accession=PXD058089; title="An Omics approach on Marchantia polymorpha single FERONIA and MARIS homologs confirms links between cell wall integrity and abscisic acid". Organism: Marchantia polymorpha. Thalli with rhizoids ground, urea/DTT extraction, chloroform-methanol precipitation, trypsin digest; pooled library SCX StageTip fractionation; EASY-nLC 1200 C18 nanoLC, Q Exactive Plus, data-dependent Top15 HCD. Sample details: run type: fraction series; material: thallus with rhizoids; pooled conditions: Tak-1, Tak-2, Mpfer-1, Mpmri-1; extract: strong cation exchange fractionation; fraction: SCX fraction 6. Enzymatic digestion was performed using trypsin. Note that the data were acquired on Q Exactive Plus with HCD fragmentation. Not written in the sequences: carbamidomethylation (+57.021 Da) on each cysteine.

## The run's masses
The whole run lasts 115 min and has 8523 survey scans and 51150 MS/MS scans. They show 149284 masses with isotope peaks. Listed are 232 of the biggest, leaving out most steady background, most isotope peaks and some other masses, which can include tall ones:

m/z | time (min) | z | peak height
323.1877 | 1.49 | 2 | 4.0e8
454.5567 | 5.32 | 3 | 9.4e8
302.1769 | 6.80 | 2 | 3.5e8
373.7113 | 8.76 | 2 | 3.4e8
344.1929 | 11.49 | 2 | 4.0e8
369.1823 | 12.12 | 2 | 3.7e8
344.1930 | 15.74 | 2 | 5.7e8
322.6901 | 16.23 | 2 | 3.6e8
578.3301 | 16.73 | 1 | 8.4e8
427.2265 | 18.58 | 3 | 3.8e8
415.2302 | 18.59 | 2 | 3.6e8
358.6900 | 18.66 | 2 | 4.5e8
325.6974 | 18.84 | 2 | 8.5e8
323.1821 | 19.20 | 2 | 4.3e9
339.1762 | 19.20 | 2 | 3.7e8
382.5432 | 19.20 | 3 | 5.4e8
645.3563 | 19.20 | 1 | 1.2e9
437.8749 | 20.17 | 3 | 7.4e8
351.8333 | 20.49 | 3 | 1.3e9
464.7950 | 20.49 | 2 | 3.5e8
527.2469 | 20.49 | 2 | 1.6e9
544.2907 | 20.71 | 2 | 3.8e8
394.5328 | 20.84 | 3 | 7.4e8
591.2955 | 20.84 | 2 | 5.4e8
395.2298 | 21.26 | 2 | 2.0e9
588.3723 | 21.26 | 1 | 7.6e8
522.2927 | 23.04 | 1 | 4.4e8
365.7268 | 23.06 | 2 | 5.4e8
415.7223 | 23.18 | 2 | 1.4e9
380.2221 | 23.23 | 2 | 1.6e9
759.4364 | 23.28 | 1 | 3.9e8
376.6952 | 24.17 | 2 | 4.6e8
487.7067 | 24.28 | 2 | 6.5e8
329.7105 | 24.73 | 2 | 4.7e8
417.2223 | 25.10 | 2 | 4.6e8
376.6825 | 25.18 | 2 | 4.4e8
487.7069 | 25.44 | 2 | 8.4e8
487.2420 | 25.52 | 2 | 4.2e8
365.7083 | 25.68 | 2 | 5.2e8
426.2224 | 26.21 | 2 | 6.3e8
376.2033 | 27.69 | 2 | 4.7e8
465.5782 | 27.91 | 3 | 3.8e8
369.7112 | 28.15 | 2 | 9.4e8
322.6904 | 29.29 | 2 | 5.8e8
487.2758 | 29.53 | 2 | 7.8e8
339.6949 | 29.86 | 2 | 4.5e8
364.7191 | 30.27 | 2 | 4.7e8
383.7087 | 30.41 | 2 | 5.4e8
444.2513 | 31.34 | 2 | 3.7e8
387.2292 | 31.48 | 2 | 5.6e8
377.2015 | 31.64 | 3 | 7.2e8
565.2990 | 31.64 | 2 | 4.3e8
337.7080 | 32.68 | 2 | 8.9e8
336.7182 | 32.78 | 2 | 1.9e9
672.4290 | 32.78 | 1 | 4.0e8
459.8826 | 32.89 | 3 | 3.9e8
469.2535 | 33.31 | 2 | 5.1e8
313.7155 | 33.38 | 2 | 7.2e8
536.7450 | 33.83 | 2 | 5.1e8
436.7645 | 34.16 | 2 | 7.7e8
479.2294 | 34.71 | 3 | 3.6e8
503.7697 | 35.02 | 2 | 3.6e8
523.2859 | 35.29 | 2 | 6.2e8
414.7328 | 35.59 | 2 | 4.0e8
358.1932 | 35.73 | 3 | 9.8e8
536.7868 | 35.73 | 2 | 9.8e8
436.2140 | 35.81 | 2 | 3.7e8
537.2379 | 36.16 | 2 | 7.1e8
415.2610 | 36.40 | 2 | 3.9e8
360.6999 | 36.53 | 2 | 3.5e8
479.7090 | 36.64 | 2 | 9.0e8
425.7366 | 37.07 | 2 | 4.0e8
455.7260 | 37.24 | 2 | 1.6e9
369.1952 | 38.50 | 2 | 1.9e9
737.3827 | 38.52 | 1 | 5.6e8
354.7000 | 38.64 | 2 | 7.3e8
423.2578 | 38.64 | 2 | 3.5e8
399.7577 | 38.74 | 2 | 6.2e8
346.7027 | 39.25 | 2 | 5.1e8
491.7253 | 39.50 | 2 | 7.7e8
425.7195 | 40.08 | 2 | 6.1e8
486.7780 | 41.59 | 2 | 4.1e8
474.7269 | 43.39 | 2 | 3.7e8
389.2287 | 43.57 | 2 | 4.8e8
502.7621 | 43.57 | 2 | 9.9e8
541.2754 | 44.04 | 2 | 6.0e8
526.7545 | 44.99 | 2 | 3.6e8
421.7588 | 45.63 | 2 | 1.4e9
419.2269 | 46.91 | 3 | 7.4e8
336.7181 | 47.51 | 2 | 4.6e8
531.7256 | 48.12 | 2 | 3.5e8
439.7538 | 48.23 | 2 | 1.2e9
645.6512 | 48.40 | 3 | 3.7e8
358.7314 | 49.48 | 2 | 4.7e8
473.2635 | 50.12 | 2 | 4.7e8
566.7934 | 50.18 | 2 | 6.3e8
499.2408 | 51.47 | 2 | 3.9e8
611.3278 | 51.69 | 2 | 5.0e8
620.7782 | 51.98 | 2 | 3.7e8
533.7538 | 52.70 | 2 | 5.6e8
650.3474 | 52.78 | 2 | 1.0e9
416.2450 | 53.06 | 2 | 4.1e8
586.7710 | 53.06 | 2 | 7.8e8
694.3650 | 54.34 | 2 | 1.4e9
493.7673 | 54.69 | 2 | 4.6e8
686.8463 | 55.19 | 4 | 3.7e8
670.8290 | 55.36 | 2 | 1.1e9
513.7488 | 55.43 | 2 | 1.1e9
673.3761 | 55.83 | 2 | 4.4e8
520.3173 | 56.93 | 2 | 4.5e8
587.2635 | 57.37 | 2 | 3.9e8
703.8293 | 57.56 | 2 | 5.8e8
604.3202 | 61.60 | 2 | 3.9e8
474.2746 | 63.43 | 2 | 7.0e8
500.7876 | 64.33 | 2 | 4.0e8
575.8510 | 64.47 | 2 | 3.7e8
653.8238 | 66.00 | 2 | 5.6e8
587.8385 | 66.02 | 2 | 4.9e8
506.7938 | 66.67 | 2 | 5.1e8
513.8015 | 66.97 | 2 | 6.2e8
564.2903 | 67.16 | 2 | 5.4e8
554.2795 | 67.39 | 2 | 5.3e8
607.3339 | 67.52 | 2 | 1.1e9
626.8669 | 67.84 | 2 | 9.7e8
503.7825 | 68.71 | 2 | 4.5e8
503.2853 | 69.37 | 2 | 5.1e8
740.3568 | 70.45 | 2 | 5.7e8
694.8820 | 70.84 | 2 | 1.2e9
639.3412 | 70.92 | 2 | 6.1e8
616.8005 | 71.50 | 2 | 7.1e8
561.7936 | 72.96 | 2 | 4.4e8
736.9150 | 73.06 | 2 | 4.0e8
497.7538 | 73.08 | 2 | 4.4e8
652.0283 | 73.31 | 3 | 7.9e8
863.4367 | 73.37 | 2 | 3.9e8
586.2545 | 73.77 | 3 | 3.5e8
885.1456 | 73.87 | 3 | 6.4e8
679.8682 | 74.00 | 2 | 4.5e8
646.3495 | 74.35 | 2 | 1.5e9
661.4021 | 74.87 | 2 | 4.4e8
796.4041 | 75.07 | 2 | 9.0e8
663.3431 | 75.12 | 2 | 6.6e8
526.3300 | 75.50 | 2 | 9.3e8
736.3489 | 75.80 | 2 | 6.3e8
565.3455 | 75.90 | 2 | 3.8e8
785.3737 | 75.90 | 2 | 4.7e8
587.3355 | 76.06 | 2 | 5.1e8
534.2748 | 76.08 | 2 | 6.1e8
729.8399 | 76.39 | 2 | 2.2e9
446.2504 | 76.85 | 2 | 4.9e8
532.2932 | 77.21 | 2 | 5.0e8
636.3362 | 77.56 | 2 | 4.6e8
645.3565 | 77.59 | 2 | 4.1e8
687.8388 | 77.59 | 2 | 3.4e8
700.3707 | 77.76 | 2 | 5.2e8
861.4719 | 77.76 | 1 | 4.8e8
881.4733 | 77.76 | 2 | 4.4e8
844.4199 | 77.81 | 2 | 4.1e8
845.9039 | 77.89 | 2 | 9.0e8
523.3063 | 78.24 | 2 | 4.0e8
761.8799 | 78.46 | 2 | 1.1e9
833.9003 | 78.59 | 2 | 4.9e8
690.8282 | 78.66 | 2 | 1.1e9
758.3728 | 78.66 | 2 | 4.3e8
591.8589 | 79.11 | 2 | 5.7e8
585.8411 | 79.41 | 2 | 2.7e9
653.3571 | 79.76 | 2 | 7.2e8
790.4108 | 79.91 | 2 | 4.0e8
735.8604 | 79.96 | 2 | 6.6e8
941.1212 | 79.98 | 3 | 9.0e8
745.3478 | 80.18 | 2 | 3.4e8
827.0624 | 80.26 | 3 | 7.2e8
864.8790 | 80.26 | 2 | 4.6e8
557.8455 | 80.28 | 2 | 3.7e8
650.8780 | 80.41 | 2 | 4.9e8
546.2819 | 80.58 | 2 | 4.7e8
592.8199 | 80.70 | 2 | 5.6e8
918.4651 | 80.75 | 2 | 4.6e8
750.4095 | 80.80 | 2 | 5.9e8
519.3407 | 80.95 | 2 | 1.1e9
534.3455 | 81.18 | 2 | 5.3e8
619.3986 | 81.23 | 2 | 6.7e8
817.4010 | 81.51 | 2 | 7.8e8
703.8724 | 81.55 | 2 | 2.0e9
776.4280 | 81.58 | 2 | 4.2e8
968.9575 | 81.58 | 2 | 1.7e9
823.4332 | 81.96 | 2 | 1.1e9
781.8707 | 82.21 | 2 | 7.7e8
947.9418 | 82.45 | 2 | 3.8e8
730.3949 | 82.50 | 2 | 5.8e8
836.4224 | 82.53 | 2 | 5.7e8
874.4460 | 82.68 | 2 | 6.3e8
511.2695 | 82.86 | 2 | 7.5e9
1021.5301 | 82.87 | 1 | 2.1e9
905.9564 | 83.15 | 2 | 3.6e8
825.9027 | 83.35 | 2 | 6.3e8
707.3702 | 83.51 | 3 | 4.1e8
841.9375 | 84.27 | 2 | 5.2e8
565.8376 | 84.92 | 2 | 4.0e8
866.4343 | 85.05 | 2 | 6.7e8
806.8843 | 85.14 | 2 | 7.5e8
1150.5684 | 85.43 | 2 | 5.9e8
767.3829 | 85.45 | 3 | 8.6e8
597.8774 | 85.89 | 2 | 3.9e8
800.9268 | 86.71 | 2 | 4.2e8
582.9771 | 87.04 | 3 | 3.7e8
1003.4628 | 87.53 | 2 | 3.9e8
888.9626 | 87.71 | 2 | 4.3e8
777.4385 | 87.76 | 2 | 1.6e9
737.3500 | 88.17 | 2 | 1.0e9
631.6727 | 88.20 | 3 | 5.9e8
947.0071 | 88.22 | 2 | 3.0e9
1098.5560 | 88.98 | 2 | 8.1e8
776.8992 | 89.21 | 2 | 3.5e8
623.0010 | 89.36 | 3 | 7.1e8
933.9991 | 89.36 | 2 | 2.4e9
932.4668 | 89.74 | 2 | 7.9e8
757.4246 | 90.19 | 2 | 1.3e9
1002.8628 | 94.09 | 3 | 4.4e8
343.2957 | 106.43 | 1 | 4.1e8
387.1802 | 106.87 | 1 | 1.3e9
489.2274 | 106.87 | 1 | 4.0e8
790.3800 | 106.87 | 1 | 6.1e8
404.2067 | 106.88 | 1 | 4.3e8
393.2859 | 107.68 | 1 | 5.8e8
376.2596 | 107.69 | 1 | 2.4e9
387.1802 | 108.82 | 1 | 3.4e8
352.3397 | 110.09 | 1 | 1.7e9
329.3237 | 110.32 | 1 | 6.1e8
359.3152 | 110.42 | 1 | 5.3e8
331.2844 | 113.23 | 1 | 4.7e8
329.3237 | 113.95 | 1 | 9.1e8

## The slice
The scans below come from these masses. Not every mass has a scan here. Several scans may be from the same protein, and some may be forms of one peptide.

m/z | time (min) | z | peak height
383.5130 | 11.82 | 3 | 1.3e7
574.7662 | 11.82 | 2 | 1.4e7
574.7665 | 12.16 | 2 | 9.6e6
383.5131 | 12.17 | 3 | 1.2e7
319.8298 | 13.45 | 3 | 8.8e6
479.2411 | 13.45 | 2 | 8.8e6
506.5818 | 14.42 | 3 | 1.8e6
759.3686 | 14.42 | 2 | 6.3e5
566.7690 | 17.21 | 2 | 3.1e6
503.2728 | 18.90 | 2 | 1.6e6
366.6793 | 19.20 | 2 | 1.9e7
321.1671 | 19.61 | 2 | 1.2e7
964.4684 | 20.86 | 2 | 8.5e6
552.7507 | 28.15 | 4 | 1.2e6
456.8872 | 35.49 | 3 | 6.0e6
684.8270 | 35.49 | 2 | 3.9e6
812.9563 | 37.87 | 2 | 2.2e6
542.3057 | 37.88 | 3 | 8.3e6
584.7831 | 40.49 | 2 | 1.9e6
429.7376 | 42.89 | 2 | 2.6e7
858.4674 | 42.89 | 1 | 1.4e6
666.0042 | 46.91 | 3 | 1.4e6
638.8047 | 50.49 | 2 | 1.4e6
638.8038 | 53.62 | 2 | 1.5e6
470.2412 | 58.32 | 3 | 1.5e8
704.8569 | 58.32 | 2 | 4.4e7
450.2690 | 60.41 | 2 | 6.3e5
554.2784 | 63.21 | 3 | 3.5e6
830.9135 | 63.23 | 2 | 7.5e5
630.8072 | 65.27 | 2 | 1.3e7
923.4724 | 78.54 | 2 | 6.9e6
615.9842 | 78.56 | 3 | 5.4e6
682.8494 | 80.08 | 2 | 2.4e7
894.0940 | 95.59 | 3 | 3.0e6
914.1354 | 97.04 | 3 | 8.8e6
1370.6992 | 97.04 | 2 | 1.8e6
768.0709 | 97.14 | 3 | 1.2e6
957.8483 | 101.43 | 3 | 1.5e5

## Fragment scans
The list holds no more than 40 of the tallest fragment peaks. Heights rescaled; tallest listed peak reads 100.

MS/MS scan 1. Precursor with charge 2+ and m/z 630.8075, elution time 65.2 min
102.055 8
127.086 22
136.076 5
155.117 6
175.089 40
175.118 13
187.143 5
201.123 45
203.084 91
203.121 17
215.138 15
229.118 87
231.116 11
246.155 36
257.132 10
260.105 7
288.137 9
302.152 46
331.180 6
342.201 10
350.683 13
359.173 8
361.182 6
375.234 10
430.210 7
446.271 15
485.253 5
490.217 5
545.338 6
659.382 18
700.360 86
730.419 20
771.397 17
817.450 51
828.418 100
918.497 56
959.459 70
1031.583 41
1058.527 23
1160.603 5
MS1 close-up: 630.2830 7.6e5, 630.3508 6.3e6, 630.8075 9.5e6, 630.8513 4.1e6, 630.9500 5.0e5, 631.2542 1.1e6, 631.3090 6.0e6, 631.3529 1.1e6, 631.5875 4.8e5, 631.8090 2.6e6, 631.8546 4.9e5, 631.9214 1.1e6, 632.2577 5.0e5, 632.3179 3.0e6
Putative peptide: AMVMGAPLEDAR (secure)
Ion assignments: immonium E (102.055) | a2 (175.089) | y1 (175.118) | b2 (203.084) | internal MV-CO (203.121) | internal MV (231.116) | y2 (246.155) | internal MGA (260.105) | internal VMG (288.137) | b3 (302.152) | y6 2+ (350.683) | internal VMGA (359.173) | y3 (361.182) | b5 (490.217) | y6 (700.360) | y8 (828.418) | y9 (959.459) | y10 (1058.527)
Probably mixed in: VELTSANVASLR (2+), giving b2 (229.118) | b3 (342.201) | y3 (375.234) | y4 (446.271) | y5 (545.338) | y6 (659.382) | y7 (730.419) | y8 (817.450) | y9 (918.497) | y10 (1031.583)

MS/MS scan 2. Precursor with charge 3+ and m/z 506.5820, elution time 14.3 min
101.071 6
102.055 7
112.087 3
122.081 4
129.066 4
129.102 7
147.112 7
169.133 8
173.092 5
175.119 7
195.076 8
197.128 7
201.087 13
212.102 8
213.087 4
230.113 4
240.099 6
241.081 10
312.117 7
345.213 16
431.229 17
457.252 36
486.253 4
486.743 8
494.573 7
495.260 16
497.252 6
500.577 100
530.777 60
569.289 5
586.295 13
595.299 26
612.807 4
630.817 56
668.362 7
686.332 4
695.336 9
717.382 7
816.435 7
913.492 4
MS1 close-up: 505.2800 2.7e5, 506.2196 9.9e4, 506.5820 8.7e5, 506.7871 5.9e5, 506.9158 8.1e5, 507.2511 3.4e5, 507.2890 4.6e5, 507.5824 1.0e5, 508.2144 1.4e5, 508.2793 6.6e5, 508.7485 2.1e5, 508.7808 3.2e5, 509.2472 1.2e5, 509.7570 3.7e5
Putative peptide: QEAEAQSTEVNRR (secure)
Ion assignments: a1 (101.071) | immonium E (102.055) | immonium R-NH3 (112.087) | internal EA-CO (173.092) | y1 (175.119) | internal EA (201.087) | a2 (230.113) | b2-H2O (240.099) | b2-NH3 (241.081) | b3-NH3 (312.117) | y7 2+ (431.229) | y8-H2O 2+ (486.253) | y8-NH3 2+ (486.743) | y8 2+ (495.260) | prec-H2O 3+ (500.577) | y9 2+ (530.777) | y10-H2O 2+ (586.295) | y10 2+ (595.299) | y11 2+ (630.817) | y12-H2O 2+ (686.332) | y12 2+ (695.336)

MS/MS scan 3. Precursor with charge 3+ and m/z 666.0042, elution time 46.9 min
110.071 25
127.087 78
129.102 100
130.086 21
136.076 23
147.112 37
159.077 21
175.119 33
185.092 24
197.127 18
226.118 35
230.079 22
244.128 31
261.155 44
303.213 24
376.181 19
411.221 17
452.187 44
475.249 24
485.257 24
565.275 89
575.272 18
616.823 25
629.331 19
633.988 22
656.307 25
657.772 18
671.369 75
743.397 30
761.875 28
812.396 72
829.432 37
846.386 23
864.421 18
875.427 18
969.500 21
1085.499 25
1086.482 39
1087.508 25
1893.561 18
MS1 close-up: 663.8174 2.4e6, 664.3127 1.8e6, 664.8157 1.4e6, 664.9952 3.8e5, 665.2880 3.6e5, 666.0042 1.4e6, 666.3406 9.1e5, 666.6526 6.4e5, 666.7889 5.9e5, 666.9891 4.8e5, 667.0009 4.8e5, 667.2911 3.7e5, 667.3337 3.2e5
Putative peptide: NEHALPTTTTTGTPVVDNK (secure)
Ion assignments: immonium H (110.071) | y1-H2O (129.102) | y1-NH3 (130.086) | y1 (147.112) | y2-NH3 (244.128) | y2 (261.155) | y3 (376.181) | internal PVVD (411.221) | b4 (452.187) | y4 (475.249) | b5 (565.275) | y6 (671.369) | y8 (829.432) | b8 (864.421)

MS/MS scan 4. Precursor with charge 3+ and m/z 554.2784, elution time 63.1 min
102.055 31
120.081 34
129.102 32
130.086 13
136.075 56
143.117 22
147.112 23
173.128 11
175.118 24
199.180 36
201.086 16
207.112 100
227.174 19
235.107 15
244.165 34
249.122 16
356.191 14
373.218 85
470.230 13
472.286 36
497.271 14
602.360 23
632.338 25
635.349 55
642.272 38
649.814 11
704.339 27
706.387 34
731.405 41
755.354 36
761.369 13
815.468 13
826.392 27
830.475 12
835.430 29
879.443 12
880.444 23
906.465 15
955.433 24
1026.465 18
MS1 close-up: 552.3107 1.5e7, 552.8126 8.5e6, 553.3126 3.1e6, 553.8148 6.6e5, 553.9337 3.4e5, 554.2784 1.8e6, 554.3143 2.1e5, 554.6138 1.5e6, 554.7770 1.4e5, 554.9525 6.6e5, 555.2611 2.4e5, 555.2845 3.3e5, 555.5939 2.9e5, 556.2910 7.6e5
Putative peptide: KGEPDDIAEAYVPTR (secure)
Ion assignments: immonium E (102.055) | immonium Y (136.075) | y1 (175.118) | internal AE (201.086) | internal AY-CO (207.112) | internal AY (235.107) | y3-NH3 (356.191) | y3 (373.218) | y4 (472.286) | y5 (635.349) | b6 (642.272) | y6 (706.387) | b7 (755.354) | b8 (826.392) | y7 (835.430) | y8 (906.465) | b9 (955.433) | b10 (1026.465)

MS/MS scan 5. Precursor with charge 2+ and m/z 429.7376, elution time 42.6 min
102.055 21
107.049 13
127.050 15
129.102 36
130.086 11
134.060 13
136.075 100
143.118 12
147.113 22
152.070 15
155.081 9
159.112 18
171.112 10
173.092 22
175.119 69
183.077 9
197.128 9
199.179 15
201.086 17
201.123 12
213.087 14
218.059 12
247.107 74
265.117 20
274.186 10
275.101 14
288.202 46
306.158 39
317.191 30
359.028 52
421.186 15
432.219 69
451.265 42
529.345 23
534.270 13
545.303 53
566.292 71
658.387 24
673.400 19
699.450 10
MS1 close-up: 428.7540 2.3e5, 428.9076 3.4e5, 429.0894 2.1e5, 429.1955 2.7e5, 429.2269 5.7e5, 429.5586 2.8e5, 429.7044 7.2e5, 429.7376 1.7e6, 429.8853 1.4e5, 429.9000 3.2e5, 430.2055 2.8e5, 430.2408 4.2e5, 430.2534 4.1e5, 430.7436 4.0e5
Putative peptide: EALLDAAR (secure)
Ion assignments: a1 (102.055) | a2 (173.092) | y1 (175.119) | b2-H2O (183.077) | b2 (201.086) | y3 (317.191) | y4 (432.219) | y5 (545.303) | y6 (658.387)

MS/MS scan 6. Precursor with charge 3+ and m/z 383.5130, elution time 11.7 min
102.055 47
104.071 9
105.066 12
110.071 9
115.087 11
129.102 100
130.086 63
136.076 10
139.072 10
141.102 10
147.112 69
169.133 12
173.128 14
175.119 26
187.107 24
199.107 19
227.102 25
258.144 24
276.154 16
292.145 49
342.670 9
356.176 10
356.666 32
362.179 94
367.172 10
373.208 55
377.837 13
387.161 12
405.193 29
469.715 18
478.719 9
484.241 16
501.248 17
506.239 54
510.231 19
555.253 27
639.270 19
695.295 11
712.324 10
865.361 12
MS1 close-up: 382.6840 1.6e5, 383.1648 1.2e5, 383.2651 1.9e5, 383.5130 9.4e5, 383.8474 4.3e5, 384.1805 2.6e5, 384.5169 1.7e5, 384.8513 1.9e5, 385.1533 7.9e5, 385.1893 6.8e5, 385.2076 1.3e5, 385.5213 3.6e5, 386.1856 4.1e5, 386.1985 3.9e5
Putative peptide: M[+15.9949]LRDDEPEK (secure)
Ion assignments: immonium E (102.055) | y1-H2O (129.102) | y1-NH3 (130.086) | y1 (147.112) | y3 2+ (187.107) | y2-H2O (258.144) | y2 (276.154) | prec-CH4SO 3+ (362.179) | y3 (373.208) | prec-NH3 3+ (377.837) | internal RDD (387.161) | y4-H2O (484.241) | y8 2+ (501.248) | b6-CH4SO (712.324)

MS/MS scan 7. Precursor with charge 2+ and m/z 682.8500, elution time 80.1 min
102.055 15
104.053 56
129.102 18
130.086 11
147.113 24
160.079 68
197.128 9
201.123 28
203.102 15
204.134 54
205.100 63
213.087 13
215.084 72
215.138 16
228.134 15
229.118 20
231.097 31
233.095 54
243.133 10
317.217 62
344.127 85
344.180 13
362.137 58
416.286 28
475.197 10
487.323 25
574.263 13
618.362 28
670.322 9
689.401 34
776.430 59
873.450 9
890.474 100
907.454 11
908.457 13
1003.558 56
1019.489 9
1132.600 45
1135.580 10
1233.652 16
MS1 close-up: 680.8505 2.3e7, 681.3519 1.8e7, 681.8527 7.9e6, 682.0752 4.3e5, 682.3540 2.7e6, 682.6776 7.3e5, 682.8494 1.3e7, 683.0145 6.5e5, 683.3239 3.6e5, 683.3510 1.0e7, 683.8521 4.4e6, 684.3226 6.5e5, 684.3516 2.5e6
Putative peptide: MTELNSAMAVLGK (secure)
Ion assignments: immonium E (102.055) | immonium M (104.053) | y1-H2O (129.102) | y1-NH3 (130.086) | y1 (147.113) | internal TE-CO (203.102) | y2 (204.134) | a2 (205.100) | internal TE-H2O (213.087) | b2-H2O (215.084) | internal EL-CO (215.138) | internal LN (228.134) | internal TE (231.097) | b2 (233.095) | internal EL (243.133) | y3 (317.217) | b3-H2O (344.127) | internal TEL (344.180) | b3 (362.137) | y4 (416.286) | y5 (487.323) | y6 (618.362) | y7 (689.401) | y8 (776.430) | y9-NH3 (873.450) | y9 (890.474) | y10 (1003.558) | y11 (1132.600) | y12 (1233.652)

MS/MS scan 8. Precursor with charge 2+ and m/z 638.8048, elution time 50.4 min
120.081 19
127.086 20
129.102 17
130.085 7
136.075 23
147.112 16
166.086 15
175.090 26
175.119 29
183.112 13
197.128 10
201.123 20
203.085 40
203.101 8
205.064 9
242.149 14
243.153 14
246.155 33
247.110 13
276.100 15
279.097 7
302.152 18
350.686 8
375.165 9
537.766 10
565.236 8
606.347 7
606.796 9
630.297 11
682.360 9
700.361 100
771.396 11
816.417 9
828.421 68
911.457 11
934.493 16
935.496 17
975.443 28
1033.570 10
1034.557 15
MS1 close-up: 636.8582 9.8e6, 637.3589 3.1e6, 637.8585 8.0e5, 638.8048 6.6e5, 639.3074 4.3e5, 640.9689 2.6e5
Relative to scan 1, this peptide measures about 15.99 Da heavier. Recurring here: scan 1's b2, b3, y1, y2, y6, y6 2+ and y8.
Putative peptide: AMVM[+15.9949]GAPLEDAR (secure)
Ion assignments: a2 (175.090) | y1 (175.119) | b2 (203.085) | internal M[+15.9949]G (205.064) | y2 (246.155) | internal VM[+15.9949] (247.110) | internal M[+15.9949]GA (276.100) | b3 (302.152) | y6 2+ (350.686) | y10 2+ (537.766) | prec-NH3 2+ (630.297) | y6 (700.361) | y7 (771.396) | y8 (828.421) | y9-CH4SO (911.457)

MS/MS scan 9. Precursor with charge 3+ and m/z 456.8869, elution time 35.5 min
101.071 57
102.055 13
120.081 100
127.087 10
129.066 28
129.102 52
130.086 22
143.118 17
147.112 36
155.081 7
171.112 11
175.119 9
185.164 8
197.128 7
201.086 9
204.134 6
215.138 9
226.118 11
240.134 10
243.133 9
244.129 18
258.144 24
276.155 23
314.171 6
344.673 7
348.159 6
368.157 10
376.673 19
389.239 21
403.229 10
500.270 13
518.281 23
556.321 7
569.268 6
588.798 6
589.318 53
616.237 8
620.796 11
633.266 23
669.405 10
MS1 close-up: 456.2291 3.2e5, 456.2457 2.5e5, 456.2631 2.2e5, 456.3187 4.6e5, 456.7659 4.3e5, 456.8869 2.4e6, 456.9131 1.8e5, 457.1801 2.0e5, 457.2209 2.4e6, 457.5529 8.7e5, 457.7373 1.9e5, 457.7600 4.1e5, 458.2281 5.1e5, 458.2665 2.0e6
Putative peptide: GADKM[+15.9949]NFAEIEK (secure)
Ion assignments: a2 (101.071) | immonium E (102.055) | immonium F (120.081) | b2 (129.066) | y1-H2O (129.102) | y1-NH3 (130.086) | y1 (147.112) | internal AE (201.086) | internal EI-CO (215.138) | internal EI (243.133) | internal DK (244.129) | y2-H2O (258.144) | y2 (276.155) | internal AEI (314.171) | y3 (389.239) | y4-H2O (500.270) | y4 (518.281) | b6-CH4SO (569.268) | y10-CH4SO 2+ (588.798) | y5 (589.318) | b6-NH3 (616.237) | y10 2+ (620.796) | b6 (633.266)

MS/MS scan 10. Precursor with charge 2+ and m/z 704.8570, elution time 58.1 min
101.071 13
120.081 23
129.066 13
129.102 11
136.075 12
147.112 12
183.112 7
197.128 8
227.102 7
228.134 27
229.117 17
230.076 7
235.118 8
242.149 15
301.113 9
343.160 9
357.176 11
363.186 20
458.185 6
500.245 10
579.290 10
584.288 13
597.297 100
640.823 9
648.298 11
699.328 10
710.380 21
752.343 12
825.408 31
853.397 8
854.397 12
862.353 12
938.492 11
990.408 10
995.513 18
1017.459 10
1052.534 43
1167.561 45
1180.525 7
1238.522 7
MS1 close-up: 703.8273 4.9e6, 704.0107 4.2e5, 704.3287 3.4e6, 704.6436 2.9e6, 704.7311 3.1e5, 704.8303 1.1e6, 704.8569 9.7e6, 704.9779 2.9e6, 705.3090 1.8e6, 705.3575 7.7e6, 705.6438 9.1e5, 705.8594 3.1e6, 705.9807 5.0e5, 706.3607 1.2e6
Putative peptide: GALDGGLDIPHSEK (secure)
Ion assignments: a2 (101.071) | b2 (129.066) | y1-H2O (129.102) | y1 (147.112) | internal GGL (228.134) | internal LD (229.117) | internal DGG (230.076) | internal PH (235.118) | b3 (242.149) | internal LDGG (343.160) | b4 (357.176) | y3 (363.186) | y4 (500.245) | y5-H2O (579.290) | y11 2+ (584.288) | y5 (597.297) | y12 2+ (640.823) | b8 (699.328) | y6 (710.380) | y7 (825.408) | y8 (938.492) | y9 (995.513) | y10 (1052.534) | y11 (1167.561)

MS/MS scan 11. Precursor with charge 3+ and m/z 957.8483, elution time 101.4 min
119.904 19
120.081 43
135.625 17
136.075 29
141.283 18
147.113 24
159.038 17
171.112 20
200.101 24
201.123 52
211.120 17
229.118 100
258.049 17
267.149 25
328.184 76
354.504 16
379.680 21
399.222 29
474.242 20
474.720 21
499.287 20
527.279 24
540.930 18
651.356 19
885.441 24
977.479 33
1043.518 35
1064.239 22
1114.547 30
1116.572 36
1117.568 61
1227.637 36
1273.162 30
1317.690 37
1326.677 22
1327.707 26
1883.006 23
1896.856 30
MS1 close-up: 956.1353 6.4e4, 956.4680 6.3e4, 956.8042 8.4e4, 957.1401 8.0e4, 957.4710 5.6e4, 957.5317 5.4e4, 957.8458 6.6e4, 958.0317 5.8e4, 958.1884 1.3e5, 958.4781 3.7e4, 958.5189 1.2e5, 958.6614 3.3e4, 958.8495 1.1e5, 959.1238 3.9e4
Putative peptide: DIVAQITYATLAGDIVLASAYAHELPR (probable)
Ion assignments: immonium Y (136.075) | internal VA (171.112) | internal AQ (200.101) | a2 (201.123) | b2 (229.118) | b3 (328.184) | b4 (399.222) | b5 (527.279) | y5 (651.356) | y7 (885.441) | y9 (1043.518) | y10 (1114.547) | y21 2+ (1116.572) | y11 (1227.637) | b13 (1317.690)

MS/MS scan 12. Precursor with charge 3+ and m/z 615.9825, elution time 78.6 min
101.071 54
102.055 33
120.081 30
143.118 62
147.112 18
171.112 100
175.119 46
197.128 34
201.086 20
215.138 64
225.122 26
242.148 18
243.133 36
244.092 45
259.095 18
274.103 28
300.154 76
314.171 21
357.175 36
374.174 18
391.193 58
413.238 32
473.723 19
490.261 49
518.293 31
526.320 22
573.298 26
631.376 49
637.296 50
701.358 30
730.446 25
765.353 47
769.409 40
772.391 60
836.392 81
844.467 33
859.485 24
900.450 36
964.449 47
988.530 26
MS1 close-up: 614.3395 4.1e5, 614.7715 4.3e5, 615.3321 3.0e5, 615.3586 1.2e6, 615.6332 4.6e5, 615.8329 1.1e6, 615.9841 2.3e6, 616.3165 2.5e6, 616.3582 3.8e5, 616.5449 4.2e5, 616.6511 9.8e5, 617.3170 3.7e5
Putative peptide: VAEILDQLQAQM[+15.9949]VSER (secure)
Ion assignments: immonium Q (101.071) | immonium E (102.055) | a2 (143.118) | b2 (171.112) | y1 (175.119) | internal AE (201.086) | internal EI-CO (215.138) | internal EI-H2O (225.122) | internal QL (242.148) | internal EI (243.133) | internal DQ (244.092) | b3 (300.154) | internal AEI (314.171) | internal LDQ (357.175) | y3 (391.193) | b4 (413.238) | y8-H2O 2+ (473.723) | y4 (490.261) | b5 (526.320) | y5-CH4SO (573.298) | y5 (637.296) | y6-CH4SO (701.358) | y6 (765.353) | b7 (769.409) | y7-CH4SO (772.391) | y7 (836.392) | y8-CH4SO (900.450) | y8 (964.449)

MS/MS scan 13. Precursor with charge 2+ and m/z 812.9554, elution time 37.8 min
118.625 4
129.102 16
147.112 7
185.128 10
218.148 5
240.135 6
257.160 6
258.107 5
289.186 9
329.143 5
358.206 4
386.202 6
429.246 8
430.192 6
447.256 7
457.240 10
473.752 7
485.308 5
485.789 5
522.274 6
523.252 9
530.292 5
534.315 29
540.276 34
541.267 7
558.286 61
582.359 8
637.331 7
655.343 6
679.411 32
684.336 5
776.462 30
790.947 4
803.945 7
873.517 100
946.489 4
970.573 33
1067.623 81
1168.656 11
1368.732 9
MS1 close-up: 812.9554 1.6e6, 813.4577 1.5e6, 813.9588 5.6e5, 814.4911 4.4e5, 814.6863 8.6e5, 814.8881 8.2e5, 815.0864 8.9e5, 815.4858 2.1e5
Putative peptide: KQEATPPPPPPPVAAK (secure)
Ion assignments: y1-H2O (129.102) | y1 (147.112) | y2 (218.148) | b2-NH3 (240.135) | b2 (257.160) | internal QE (258.107) | y3 (289.186) | internal QEA (329.143) | a3 (358.206) | b3 (386.202) | a4 (429.246) | internal QEAT (430.192) | b4 (457.240) | b9 2+ (473.752) | y5 (485.308) | y10 2+ (485.789) | b10 2+ (522.274) | a5 (530.292) | y11 2+ (534.315) | b5-H2O (540.276) | b5 (558.286) | y6 (582.359) | b6-H2O (637.331) | b6 (655.343) | y7 (679.411) | y8 (776.462) | prec-H2O 2+ (803.945) | y9 (873.517) | b9 (946.489) | y10 (970.573) | y11 (1067.623)

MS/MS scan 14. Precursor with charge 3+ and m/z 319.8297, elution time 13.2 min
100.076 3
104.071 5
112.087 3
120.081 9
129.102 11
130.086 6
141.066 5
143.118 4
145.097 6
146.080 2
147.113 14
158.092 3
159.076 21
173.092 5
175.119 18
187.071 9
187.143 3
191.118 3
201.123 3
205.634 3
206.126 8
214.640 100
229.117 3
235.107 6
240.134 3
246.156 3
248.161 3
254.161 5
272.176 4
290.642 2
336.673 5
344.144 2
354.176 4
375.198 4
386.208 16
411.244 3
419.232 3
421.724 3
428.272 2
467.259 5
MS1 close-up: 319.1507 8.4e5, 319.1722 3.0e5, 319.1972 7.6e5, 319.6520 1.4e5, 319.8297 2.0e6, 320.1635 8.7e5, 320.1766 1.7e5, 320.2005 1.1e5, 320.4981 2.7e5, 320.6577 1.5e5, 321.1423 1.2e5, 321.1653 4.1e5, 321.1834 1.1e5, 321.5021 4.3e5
Putative peptide: DAVEDPRR (secure)
Ion assignments: immonium R-NH3 (112.087) | y1-NH3 (158.092) | a2 (159.076) | y1 (175.119) | b2 (187.071) | internal VE-CO (201.123) | y3-NH3 2+ (206.126) | y3 2+ (214.640) | internal VE (229.117) | internal PR (254.161) | y5 2+ (336.673) | internal VED (344.144) | y6 2+ (386.208) | y3-NH3 (411.244) | y7 2+ (421.724) | y3 (428.272)

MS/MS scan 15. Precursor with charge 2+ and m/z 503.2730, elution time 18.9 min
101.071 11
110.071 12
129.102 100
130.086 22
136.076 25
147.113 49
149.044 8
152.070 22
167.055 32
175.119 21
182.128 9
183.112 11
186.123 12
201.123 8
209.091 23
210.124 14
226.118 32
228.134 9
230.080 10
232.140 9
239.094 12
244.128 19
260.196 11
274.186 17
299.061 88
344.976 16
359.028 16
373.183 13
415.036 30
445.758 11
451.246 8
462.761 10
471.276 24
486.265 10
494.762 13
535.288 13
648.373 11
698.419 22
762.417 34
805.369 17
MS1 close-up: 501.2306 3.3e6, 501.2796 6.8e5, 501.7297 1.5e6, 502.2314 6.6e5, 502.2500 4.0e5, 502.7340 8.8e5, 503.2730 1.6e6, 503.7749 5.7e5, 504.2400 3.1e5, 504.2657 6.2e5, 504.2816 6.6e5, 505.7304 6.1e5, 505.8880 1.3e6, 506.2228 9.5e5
Putative peptide: DKNLM[+15.9949]QLK (secure)
Ion assignments: immonium Q (101.071) | y1-H2O (129.102) | y1-NH3 (130.086) | y1 (147.113) | b2-H2O (226.118) | b2 (244.128) | y2 (260.196) | y7 2+ (445.758) | prec-CH4SO 2+ (471.276) | prec-NH3 2+ (494.762) | y4 (535.288) | y5 (648.373) | y6-CH4SO (698.419) | y6 (762.417)

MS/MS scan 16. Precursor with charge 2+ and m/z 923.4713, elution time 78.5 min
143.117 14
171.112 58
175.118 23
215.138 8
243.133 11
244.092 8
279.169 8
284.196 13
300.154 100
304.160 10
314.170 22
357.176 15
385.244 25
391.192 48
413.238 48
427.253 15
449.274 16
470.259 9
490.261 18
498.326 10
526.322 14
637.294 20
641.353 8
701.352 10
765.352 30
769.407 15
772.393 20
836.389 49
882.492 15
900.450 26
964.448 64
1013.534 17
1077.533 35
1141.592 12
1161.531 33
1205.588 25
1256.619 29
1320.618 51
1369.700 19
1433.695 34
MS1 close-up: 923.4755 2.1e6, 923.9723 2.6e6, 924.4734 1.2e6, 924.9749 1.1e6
The same neutral mass as scan 12, at another charge and at about the same time. Shared peaks include scan 12's b7, y1, y3, y4, y5, y6, y7 and y8.
Putative peptide: VAEILDQLQAQM[+15.9949]VSER (secure)
Ion assignments: a2 (143.117) | b2 (171.112) | y1 (175.118) | internal EI-CO (215.138) | internal EI (243.133) | internal DQ (244.092) | b3 (300.154) | y2 (304.160) | internal AEI (314.170) | internal LDQ (357.176) | a4 (385.244) | y3 (391.192) | b4 (413.238) | internal AEIL (427.253) | internal ILDQ (470.259) | y4 (490.261) | a5 (498.326) | b5 (526.322) | y5 (637.294) | b6 (641.353) | y6-CH4SO (701.352) | y6 (765.352) | b7 (769.407) | y7-CH4SO (772.393) | y7 (836.389) | b8 (882.492) | y8-CH4SO (900.450) | y8 (964.448) | y9-CH4SO (1013.534) | y9 (1077.533) | y10-CH4SO (1141.592) | y10 (1205.588) | y11-CH4SO (1256.619) | y11 (1320.618) | y12-CH4SO (1369.700) | y12 (1433.695)

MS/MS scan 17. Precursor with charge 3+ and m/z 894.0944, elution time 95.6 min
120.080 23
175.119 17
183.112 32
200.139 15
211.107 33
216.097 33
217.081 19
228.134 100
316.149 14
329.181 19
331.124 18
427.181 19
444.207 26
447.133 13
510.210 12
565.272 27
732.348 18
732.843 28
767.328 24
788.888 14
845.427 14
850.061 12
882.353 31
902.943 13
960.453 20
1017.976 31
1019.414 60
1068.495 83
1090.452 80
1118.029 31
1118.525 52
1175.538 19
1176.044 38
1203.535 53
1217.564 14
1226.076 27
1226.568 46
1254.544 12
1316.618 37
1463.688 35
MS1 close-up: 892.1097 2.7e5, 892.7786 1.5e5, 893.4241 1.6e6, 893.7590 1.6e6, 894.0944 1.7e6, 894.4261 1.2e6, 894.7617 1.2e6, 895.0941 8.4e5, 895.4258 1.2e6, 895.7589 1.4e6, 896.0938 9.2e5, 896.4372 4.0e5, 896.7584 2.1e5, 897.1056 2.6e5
Putative peptide: no reliable match

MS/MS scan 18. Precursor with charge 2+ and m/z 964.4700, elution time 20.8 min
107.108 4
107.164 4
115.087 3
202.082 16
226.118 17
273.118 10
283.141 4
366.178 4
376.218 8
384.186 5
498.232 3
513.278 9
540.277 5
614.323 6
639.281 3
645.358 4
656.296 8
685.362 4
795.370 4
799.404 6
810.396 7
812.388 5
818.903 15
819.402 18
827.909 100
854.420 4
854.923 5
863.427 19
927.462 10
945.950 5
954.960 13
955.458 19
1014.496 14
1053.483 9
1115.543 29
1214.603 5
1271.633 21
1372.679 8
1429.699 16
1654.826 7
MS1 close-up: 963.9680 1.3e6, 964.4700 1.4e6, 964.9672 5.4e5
Putative peptide: SNAPQGTGVTSGANATHTQK isolated at M+1 (secure)
Ion assignments: b2 (202.082) | internal PQ (226.118) | b3 (273.118) | internal NAP (283.141) | y3 (376.218) | internal PQGT (384.186) | b5 (498.232) | y4 (513.278) | internal PQGTGV (540.277) | y5 (614.323) | b7 (656.296) | y6 (685.362) | y7 (799.404) | b9 (812.388) | y17-H2O 2+ (818.903) | y17-NH3 2+ (819.402) | y17 2+ (827.909) | y18-H2O 2+ (854.420) | y18-H2O 2+ iso1 (854.923) | y18 2+ (863.427) | y9 (927.462) | prec-H2O 2+ (954.960) | prec-NH3 2+ (955.458) | y10 (1014.496) | y11 (1115.543) | y12 (1214.603) | y13 (1271.633) | y14 (1372.679) | y15 (1429.699)

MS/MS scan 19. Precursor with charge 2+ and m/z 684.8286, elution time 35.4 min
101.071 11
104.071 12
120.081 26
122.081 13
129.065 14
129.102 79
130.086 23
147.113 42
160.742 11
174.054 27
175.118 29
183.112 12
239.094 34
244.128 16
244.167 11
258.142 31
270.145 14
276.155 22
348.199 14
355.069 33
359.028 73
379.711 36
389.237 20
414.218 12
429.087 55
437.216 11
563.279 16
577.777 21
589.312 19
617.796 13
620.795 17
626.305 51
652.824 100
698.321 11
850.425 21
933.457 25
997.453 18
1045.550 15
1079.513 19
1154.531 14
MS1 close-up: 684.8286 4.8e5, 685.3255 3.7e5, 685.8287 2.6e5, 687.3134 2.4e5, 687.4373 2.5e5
The same neutral mass as scan 9, at another charge and at about the same time. The peaks in common include that scan's b2, y1, y2, y3, y5 and y10 2+.
Putative peptide: GADKM[+15.9949]NFAEIEK (secure)
Ion assignments: a2 (101.071) | immonium F (120.081) | b2 (129.065) | y1-H2O (129.102) | y1-NH3 (130.086) | y1 (147.113) | y2-H2O (258.142) | y2 (276.155) | y3 (389.237) | y9 2+ (563.279) | y5 (589.312) | y10 2+ (620.795) | prec-CH4SO 2+ (652.824) | y7 (850.425) | y8-CH4SO (933.457) | y8 (997.453)

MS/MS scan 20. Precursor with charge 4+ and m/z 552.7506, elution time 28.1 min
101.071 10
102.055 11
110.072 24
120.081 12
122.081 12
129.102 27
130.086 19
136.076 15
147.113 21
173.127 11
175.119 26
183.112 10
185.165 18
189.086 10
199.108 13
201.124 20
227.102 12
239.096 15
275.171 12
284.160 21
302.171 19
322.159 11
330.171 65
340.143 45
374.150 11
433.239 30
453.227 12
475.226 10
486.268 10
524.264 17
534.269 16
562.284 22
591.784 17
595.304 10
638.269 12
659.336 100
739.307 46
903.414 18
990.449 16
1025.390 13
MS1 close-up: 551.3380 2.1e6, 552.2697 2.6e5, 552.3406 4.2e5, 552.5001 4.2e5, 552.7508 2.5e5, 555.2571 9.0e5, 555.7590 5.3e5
Putative peptide: no peptide assigned

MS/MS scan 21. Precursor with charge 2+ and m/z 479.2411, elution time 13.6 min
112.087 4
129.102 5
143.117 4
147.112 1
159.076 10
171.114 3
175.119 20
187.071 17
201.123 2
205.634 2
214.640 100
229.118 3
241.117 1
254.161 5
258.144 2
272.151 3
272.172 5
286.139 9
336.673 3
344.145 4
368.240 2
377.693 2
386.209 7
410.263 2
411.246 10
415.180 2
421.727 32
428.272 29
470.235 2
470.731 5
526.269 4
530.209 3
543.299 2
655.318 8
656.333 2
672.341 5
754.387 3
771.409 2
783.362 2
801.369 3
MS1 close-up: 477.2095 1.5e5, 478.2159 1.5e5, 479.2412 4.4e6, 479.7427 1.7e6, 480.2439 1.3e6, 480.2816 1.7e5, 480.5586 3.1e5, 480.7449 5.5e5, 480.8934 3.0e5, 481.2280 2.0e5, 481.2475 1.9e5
The same neutral mass as scan 14, in a different charge state and at about the same time. The peaks in common include that scan's b2, y1, y3, y5 2+, y6 2+ and y7 2+.
Putative peptide: DAVEDPRR (secure)
Ion assignments: immonium R-NH3 (112.087) | internal AV-CO (143.117) | a2 (159.076) | internal AV (171.114) | y1 (175.119) | b2 (187.071) | internal VE-CO (201.123) | internal VE (229.118) | internal PR (254.161) | a3 (258.144) | y4 2+ (272.151) | b3 (286.139) | y5 2+ (336.673) | internal VED (344.145) | y6-NH3 2+ (377.693) | y6 2+ (386.209) | y3-H2O (410.263) | y3-NH3 (411.246) | b4 (415.180) | y7 2+ (421.727) | y3 (428.272) | prec-H2O 2+ (470.235) | prec-NH3 2+ (470.731) | y4-NH3 (526.269) | b5 (530.209) | y4 (543.299) | y5-NH3 (655.318) | y5 (672.341) | y6-NH3 (754.387) | y6 (771.409) | b7 (783.362)

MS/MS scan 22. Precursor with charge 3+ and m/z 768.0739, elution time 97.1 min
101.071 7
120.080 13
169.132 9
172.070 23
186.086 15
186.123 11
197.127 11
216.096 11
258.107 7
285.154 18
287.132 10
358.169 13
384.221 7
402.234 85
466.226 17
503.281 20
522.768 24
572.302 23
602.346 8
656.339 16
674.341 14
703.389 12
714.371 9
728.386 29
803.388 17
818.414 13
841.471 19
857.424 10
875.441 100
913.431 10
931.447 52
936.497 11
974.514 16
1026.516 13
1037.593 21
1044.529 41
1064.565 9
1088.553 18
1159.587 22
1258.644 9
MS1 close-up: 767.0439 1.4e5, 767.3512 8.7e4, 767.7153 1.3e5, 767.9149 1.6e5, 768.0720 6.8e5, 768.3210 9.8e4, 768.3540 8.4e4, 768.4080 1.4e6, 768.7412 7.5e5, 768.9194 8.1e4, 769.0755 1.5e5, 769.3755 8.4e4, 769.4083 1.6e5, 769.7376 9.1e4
Putative peptide: SPFAGTIEQIVANVGDTVTPGTK (probable)
Ion assignments: immonium Q (101.071) | immonium F (120.080) | internal AN (186.086) | internal EQ (258.107) | internal VAN (285.154) | y4-H2O (384.221) | y4 (402.234) | y5 (503.281) | y6 (602.346) | b7-H2O (656.339) | b7 (674.341) | y7 (703.389) | b8 (803.388) | y8 (818.414) | y9-H2O (857.424) | y9 (875.441) | b9-H2O (913.431) | b9 (931.447) | y10 (974.514) | b10-H2O (1026.516) | b10 (1044.529) | y11 (1088.553) | y12 (1159.587) | y13 (1258.644)

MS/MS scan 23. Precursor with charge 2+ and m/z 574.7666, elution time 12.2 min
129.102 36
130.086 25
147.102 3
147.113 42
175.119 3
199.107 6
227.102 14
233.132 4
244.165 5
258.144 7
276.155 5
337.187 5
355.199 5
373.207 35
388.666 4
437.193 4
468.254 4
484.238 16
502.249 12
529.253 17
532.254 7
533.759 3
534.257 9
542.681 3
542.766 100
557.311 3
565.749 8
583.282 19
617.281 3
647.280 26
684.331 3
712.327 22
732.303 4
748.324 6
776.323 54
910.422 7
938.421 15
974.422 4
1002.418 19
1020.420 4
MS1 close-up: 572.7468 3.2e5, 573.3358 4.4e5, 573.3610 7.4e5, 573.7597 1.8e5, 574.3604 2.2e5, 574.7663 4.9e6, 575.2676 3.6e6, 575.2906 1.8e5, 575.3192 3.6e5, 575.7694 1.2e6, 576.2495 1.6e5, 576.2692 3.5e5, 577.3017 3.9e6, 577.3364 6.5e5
Same neutral mass as scan 6, in a different charge state. The peaks in common include scan 6's y1, y2 and y3.
Putative peptide: M[+15.9949]LRDDEPEK (secure)
Ion assignments: y1-H2O (129.102) | y1-NH3 (130.086) | y1 (147.113) | internal EP-CO (199.107) | internal EP (227.102) | a2 (233.132) | y2-H2O (258.144) | y2 (276.155) | y3-H2O (355.199) | y3 (373.207) | b6 2+ (388.666) | b7 2+ (437.193) | b4-CH4SO (468.254) | y4-H2O (484.238) | y4 (502.249) | b4 (532.254) | prec-CH4SO 2+ (542.766) | b5-CH4SO (583.282) | y5 (617.281) | b5 (647.280) | b6-CH4SO (712.327) | y6 (732.303) | a6 (748.324) | b6 (776.323) | b8-CH4SO (938.421) | a8 (974.422) | b8 (1002.418)

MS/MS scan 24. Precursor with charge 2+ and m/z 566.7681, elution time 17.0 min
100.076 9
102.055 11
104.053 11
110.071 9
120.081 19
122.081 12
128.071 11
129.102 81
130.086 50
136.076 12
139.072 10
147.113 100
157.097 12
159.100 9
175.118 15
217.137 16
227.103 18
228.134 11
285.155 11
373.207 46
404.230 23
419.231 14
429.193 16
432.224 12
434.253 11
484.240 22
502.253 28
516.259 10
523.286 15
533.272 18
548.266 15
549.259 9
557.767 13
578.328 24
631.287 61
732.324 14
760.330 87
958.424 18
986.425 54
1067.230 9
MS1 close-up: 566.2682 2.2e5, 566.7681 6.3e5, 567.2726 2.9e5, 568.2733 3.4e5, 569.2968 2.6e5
Relative to scan 23, this peptide measures about 16.00 Da lighter. Recurring here: scan 23's y1, y3 and y4. Moved by the same mass, divided by the ion's charge: scan 23's b4 to 516.259, b5 to 631.287, b6 to 760.330, b7 2+ to 429.193, b8 to 986.425.
Putative peptide: MLRDDEPEK (secure)
Ion assignments: immonium E (102.055) | immonium M (104.053) | y1-H2O (129.102) | y1-NH3 (130.086) | y1 (147.113) | a2 (217.137) | internal EP (227.103) | y3 (373.207) | b7 2+ (429.193) | y4-H2O (484.240) | y4 (502.253) | b4 (516.259) | prec-H2O 2+ (557.767) | b5 (631.287) | b6 (760.330) | a8 (958.424) | b8 (986.425)

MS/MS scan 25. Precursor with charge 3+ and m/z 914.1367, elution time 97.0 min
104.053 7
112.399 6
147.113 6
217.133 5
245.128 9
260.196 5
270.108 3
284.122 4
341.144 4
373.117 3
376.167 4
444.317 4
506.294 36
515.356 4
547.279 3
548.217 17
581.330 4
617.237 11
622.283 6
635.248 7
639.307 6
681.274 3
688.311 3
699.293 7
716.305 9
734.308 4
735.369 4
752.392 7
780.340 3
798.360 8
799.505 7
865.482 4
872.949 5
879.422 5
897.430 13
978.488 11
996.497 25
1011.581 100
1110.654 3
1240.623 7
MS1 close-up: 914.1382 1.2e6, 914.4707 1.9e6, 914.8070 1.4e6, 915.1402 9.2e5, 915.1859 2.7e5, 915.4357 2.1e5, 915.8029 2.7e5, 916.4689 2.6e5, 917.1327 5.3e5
Putative peptide: ASEAGPGEVVVPFMGDSVPDGNLAAILK (probable)
Ion assignments: immonium M (104.053) | y1 (147.113) | internal PF-CO (217.133) | internal PF (245.128) | y2 (260.196) | b3-H2O (270.108) | internal PGE (284.122) | b4-H2O (341.144) | internal PFM (376.167) | y4 (444.317) | y10 2+ (506.294) | y5 (515.356) | internal PFMGD (548.217) | internal PGEVVV (581.330) | internal PFMGDS (635.248) | b8 (699.293) | b9 (798.360) | y8 (799.505) | y17 2+ (872.949) | b10-H2O (879.422) | b10 (897.430) | b11-H2O (978.488) | b11 (996.497) | y10 (1011.581) | y11 (1110.654) | b13 (1240.623)

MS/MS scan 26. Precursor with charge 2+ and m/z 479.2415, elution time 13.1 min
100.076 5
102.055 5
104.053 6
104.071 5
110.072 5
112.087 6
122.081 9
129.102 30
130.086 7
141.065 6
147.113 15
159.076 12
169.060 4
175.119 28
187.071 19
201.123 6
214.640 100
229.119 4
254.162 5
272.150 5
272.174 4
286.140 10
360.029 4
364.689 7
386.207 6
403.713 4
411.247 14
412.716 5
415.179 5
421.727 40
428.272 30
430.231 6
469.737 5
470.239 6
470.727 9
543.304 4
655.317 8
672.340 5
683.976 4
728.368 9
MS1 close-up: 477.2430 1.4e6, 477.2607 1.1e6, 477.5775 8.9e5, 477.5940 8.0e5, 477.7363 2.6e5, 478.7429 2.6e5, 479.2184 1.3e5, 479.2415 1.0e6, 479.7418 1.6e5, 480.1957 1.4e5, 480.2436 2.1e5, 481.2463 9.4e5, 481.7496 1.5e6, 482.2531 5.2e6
The same precursor as scan 21. Shared peaks include that scan's b4, y1, y3, y4, y4 2+, y5, y6 2+ and y7 2+.
Putative peptide: DAVEDPRR (secure)
Ion assignments: immonium E (102.055) | immonium R-NH3 (112.087) | a2 (159.076) | b2-H2O (169.060) | y1 (175.119) | b2 (187.071) | internal VE-CO (201.123) | internal VE (229.119) | internal PR (254.162) | y4 2+ (272.150) | b3 (286.140) | y6 2+ (386.207) | y3-NH3 (411.247) | y7-H2O 2+ (412.716) | b4 (415.179) | y7 2+ (421.727) | y3 (428.272) | prec-H2O 2+ (470.239) | prec-NH3 2+ (470.727) | y4 (543.304) | y5-NH3 (655.317) | y5 (672.340)

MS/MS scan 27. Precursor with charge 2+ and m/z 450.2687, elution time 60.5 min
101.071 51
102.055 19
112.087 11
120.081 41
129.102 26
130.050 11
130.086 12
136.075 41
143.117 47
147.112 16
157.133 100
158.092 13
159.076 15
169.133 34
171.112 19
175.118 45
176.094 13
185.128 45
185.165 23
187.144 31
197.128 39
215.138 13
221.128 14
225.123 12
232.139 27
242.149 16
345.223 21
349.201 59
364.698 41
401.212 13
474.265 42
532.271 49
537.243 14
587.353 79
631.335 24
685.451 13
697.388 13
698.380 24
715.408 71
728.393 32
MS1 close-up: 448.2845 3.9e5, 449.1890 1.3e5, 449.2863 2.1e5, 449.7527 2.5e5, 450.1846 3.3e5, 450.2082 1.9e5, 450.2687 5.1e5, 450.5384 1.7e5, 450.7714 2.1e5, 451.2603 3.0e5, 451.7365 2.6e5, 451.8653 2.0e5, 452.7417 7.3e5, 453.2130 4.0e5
Putative peptide: ALQIELGR (secure)
Ion assignments: immonium Q (101.071) | immonium E (102.055) | immonium R-NH3 (112.087) | internal LG-CO (143.117) | a2 (157.133) | y1-NH3 (158.092) | internal LG (171.112) | y1 (175.118) | b2 (185.128) | y2 (232.139) | internal LQ (242.149) | y3 (345.223) | y6-H2O 2+ (349.201) | y4 (474.265) | y5 (587.353) | y6-NH3 (698.380) | y6 (715.408)

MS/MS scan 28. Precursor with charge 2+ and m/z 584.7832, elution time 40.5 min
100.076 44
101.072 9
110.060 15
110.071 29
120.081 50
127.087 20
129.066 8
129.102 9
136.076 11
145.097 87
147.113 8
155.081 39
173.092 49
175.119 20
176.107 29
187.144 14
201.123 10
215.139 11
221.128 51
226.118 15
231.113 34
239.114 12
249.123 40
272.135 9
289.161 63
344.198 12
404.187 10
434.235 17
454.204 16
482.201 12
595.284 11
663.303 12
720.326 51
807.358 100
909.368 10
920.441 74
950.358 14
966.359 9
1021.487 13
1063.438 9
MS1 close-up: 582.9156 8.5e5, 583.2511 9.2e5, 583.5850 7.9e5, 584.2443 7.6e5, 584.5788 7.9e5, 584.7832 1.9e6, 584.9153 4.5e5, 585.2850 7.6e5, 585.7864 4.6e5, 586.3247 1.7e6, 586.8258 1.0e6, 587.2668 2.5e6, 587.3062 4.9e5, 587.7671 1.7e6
Putative peptide: FTLSGNDSATR (secure)
Ion assignments: immonium F (120.081) | internal AT-CO (145.097) | internal AT-H2O (155.081) | internal AT (173.092) | y1 (175.119) | internal TL-CO (187.144) | internal LS (201.123) | internal TL (215.139) | a2 (221.128) | b2-H2O (231.113) | b2 (249.123) | b3-H2O (344.198) | y8 2+ (404.187) | y4 (434.235) | y6 (663.303) | y7 (720.326) | y8 (807.358) | y9 (920.441) | y10 (1021.487)

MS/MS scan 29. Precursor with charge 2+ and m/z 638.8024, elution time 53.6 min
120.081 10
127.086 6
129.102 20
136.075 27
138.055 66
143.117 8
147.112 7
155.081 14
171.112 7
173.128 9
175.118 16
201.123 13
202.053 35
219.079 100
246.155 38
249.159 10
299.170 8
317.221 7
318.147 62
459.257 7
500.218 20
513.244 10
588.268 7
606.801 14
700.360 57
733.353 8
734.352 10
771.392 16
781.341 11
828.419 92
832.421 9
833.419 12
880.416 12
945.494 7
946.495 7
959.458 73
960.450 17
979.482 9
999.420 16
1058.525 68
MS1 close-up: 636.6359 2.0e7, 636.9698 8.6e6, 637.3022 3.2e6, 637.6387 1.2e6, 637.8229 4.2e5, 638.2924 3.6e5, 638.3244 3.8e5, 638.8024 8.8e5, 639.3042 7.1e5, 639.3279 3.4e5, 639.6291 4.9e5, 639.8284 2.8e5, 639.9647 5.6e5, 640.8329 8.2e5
The same precursor as scan 8, but 3 min later. A modification may sit on another residue here, which would move the fragments between the two sites. Recurring here: scan 8's y1, y2, y6, y7 and y8.
Putative peptide: AM[+15.9949]VMGAPLEDAR (secure)
Ion assignments: b2-CH4SO (155.081) | y1 (175.118) | b2 (219.079) | y2 (246.155) | b3 (318.147) | b6-CH4SO (513.244) | prec-CH4SO 2+ (606.801) | y6 (700.360) | y7 (771.392) | y8 (828.419) | y9 (959.458) | y10 (1058.525)

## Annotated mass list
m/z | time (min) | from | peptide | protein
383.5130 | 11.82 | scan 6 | M[+15.9949]LRDDEPEK | Large ribosomal subunit protein uL18 C-terminal eukaryotes domain-containing protein (A0A176VBC0)
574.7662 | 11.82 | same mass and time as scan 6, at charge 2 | M[+15.9949]LRDDEPEK | Large ribosomal subunit protein uL18 C-terminal eukaryotes domain-containing protein (A0A176VBC0)
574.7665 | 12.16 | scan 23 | M[+15.9949]LRDDEPEK | Large ribosomal subunit protein uL18 C-terminal eukaryotes domain-containing protein (A0A176VBC0)
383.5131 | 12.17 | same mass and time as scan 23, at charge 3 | M[+15.9949]LRDDEPEK | Large ribosomal subunit protein uL18 C-terminal eukaryotes domain-containing protein (A0A176VBC0)
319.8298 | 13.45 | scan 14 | DAVEDPRR | dihydrolipoyllysine-residue succinyltransferase (A0A176VF59)
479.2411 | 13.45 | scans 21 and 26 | DAVEDPRR | dihydrolipoyllysine-residue succinyltransferase (A0A176VF59)
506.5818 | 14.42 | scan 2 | QEAEAQSTEVNRR | SH3 domain-containing protein (A0AAF6C106)
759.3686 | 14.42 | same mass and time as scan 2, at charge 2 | QEAEAQSTEVNRR | SH3 domain-containing protein (A0AAF6C106)
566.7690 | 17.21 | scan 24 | MLRDDEPEK | Large ribosomal subunit protein uL18 C-terminal eukaryotes domain-containing protein (A0A176VBC0)
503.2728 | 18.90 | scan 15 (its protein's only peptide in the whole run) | DKNLM[+15.9949]QLK | N-acetyltransferase domain-containing protein (A0A176VWJ3) (rests on one peptide)
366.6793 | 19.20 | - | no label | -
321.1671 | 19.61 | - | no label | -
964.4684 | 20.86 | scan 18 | SNAPQGTGVTSGANATHTQK isolated at M+1 | SH3 domain-containing protein (A0AAF6C106)
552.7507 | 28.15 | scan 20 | no label | -
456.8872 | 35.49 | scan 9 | GADKM[+15.9949]NFAEIEK | dihydrolipoyllysine-residue succinyltransferase (A0A176VF59)
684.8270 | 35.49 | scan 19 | GADKM[+15.9949]NFAEIEK | dihydrolipoyllysine-residue succinyltransferase (A0A176VF59)
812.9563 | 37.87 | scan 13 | KQEATPPPPPPPVAAK | dihydrolipoyllysine-residue succinyltransferase (A0A176VF59)
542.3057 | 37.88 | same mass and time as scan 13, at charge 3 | KQEATPPPPPPPVAAK | dihydrolipoyllysine-residue succinyltransferase (A0A176VF59)
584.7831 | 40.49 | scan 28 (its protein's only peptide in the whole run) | FTLSGNDSATR | IMP-specific 5'-nucleotidase 1 (A0AAF6B0N2) (rests on one peptide)
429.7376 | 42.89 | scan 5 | EALLDAAR | DUF4336 domain-containing protein (A0A176WFN8)
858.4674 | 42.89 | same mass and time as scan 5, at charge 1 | EALLDAAR | DUF4336 domain-containing protein (A0A176WFN8)
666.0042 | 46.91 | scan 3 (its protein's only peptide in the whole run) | NEHALPTTTTTGTPVVDNK | Uncharacterized protein (A0A176WM75) (rests on one peptide)
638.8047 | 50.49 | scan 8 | AMVM[+15.9949]GAPLEDAR | SH3 domain-containing protein (A0AAF6C106)
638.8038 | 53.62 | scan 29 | AM[+15.9949]VMGAPLEDAR | SH3 domain-containing protein (A0AAF6C106)
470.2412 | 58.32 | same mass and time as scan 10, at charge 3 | GALDGGLDIPHSEK | Large ribosomal subunit protein uL18 C-terminal eukaryotes domain-containing protein (A0A176VBC0)
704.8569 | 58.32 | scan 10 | GALDGGLDIPHSEK | Large ribosomal subunit protein uL18 C-terminal eukaryotes domain-containing protein (A0A176VBC0)
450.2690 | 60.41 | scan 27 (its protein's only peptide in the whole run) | ALQIELGR | Uncharacterized protein (A0AAF6B8N8) (rests on one peptide)
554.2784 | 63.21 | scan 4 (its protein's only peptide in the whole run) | KGEPDDIAEAYVPTR | Lon N-terminal domain-containing protein (A0AAF6AZ58) (rests on one peptide)
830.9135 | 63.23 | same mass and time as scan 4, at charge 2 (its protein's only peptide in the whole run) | KGEPDDIAEAYVPTR | Lon N-terminal domain-containing protein (A0AAF6AZ58) (rests on one peptide)
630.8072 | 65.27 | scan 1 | AMVMGAPLEDAR | SH3 domain-containing protein (A0AAF6C106)
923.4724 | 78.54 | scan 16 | VAEILDQLQAQM[+15.9949]VSER | SH3 domain-containing protein (A0AAF6C106)
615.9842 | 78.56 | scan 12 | VAEILDQLQAQM[+15.9949]VSER | SH3 domain-containing protein (A0AAF6C106)
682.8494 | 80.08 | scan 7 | MTELNSAMAVLGK | SH3 domain-containing protein (A0AAF6C106)
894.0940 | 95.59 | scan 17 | no label | -
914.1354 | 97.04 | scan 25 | ASEAGPGEVVVPFMGDSVPDGNLAAILK | dihydrolipoyllysine-residue succinyltransferase (A0A176VF59)
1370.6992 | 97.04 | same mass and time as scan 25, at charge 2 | ASEAGPGEVVVPFMGDSVPDGNLAAILK | dihydrolipoyllysine-residue succinyltransferase (A0A176VF59)
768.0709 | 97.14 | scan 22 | SPFAGTIEQIVANVGDTVTPGTK | dihydrolipoyllysine-residue succinyltransferase (A0A176VF59)
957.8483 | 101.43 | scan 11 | DIVAQITYATLAGDIVLASAYAHELPR | Large ribosomal subunit protein uL18 C-terminal eukaryotes domain-containing protein (A0A176VBC0)

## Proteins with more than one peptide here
- Scans 1, 2, 7, 8, 12, 16, 18 and 29: 5 peptides of SH3 domain-containing protein (Mp_7g18190, A0AAF6C106). These scans cover residues 139-150, 161-173, 197-209, 244-259 and 294-313 of its 383 residues.
- Scans 6, 10, 11, 23 and 24: 3 peptides of Large ribosomal subunit protein uL18 C-terminal eukaryotes domain-containing protein (AXG93_406s1560, A0A176VBC0). These scans cover residues 83-109, 188-201 and 233-241 of its 318 residues.
- Scans 9, 13, 14, 19, 21, 22, 25 and 26: 5 peptides of dihydrolipoyllysine-residue succinyltransferase (AXG93_3426s1290, A0A176VF59). These scans cover residues 92-119, 145-167, 185-200, 349-360 and 456-463 of its 468 residues.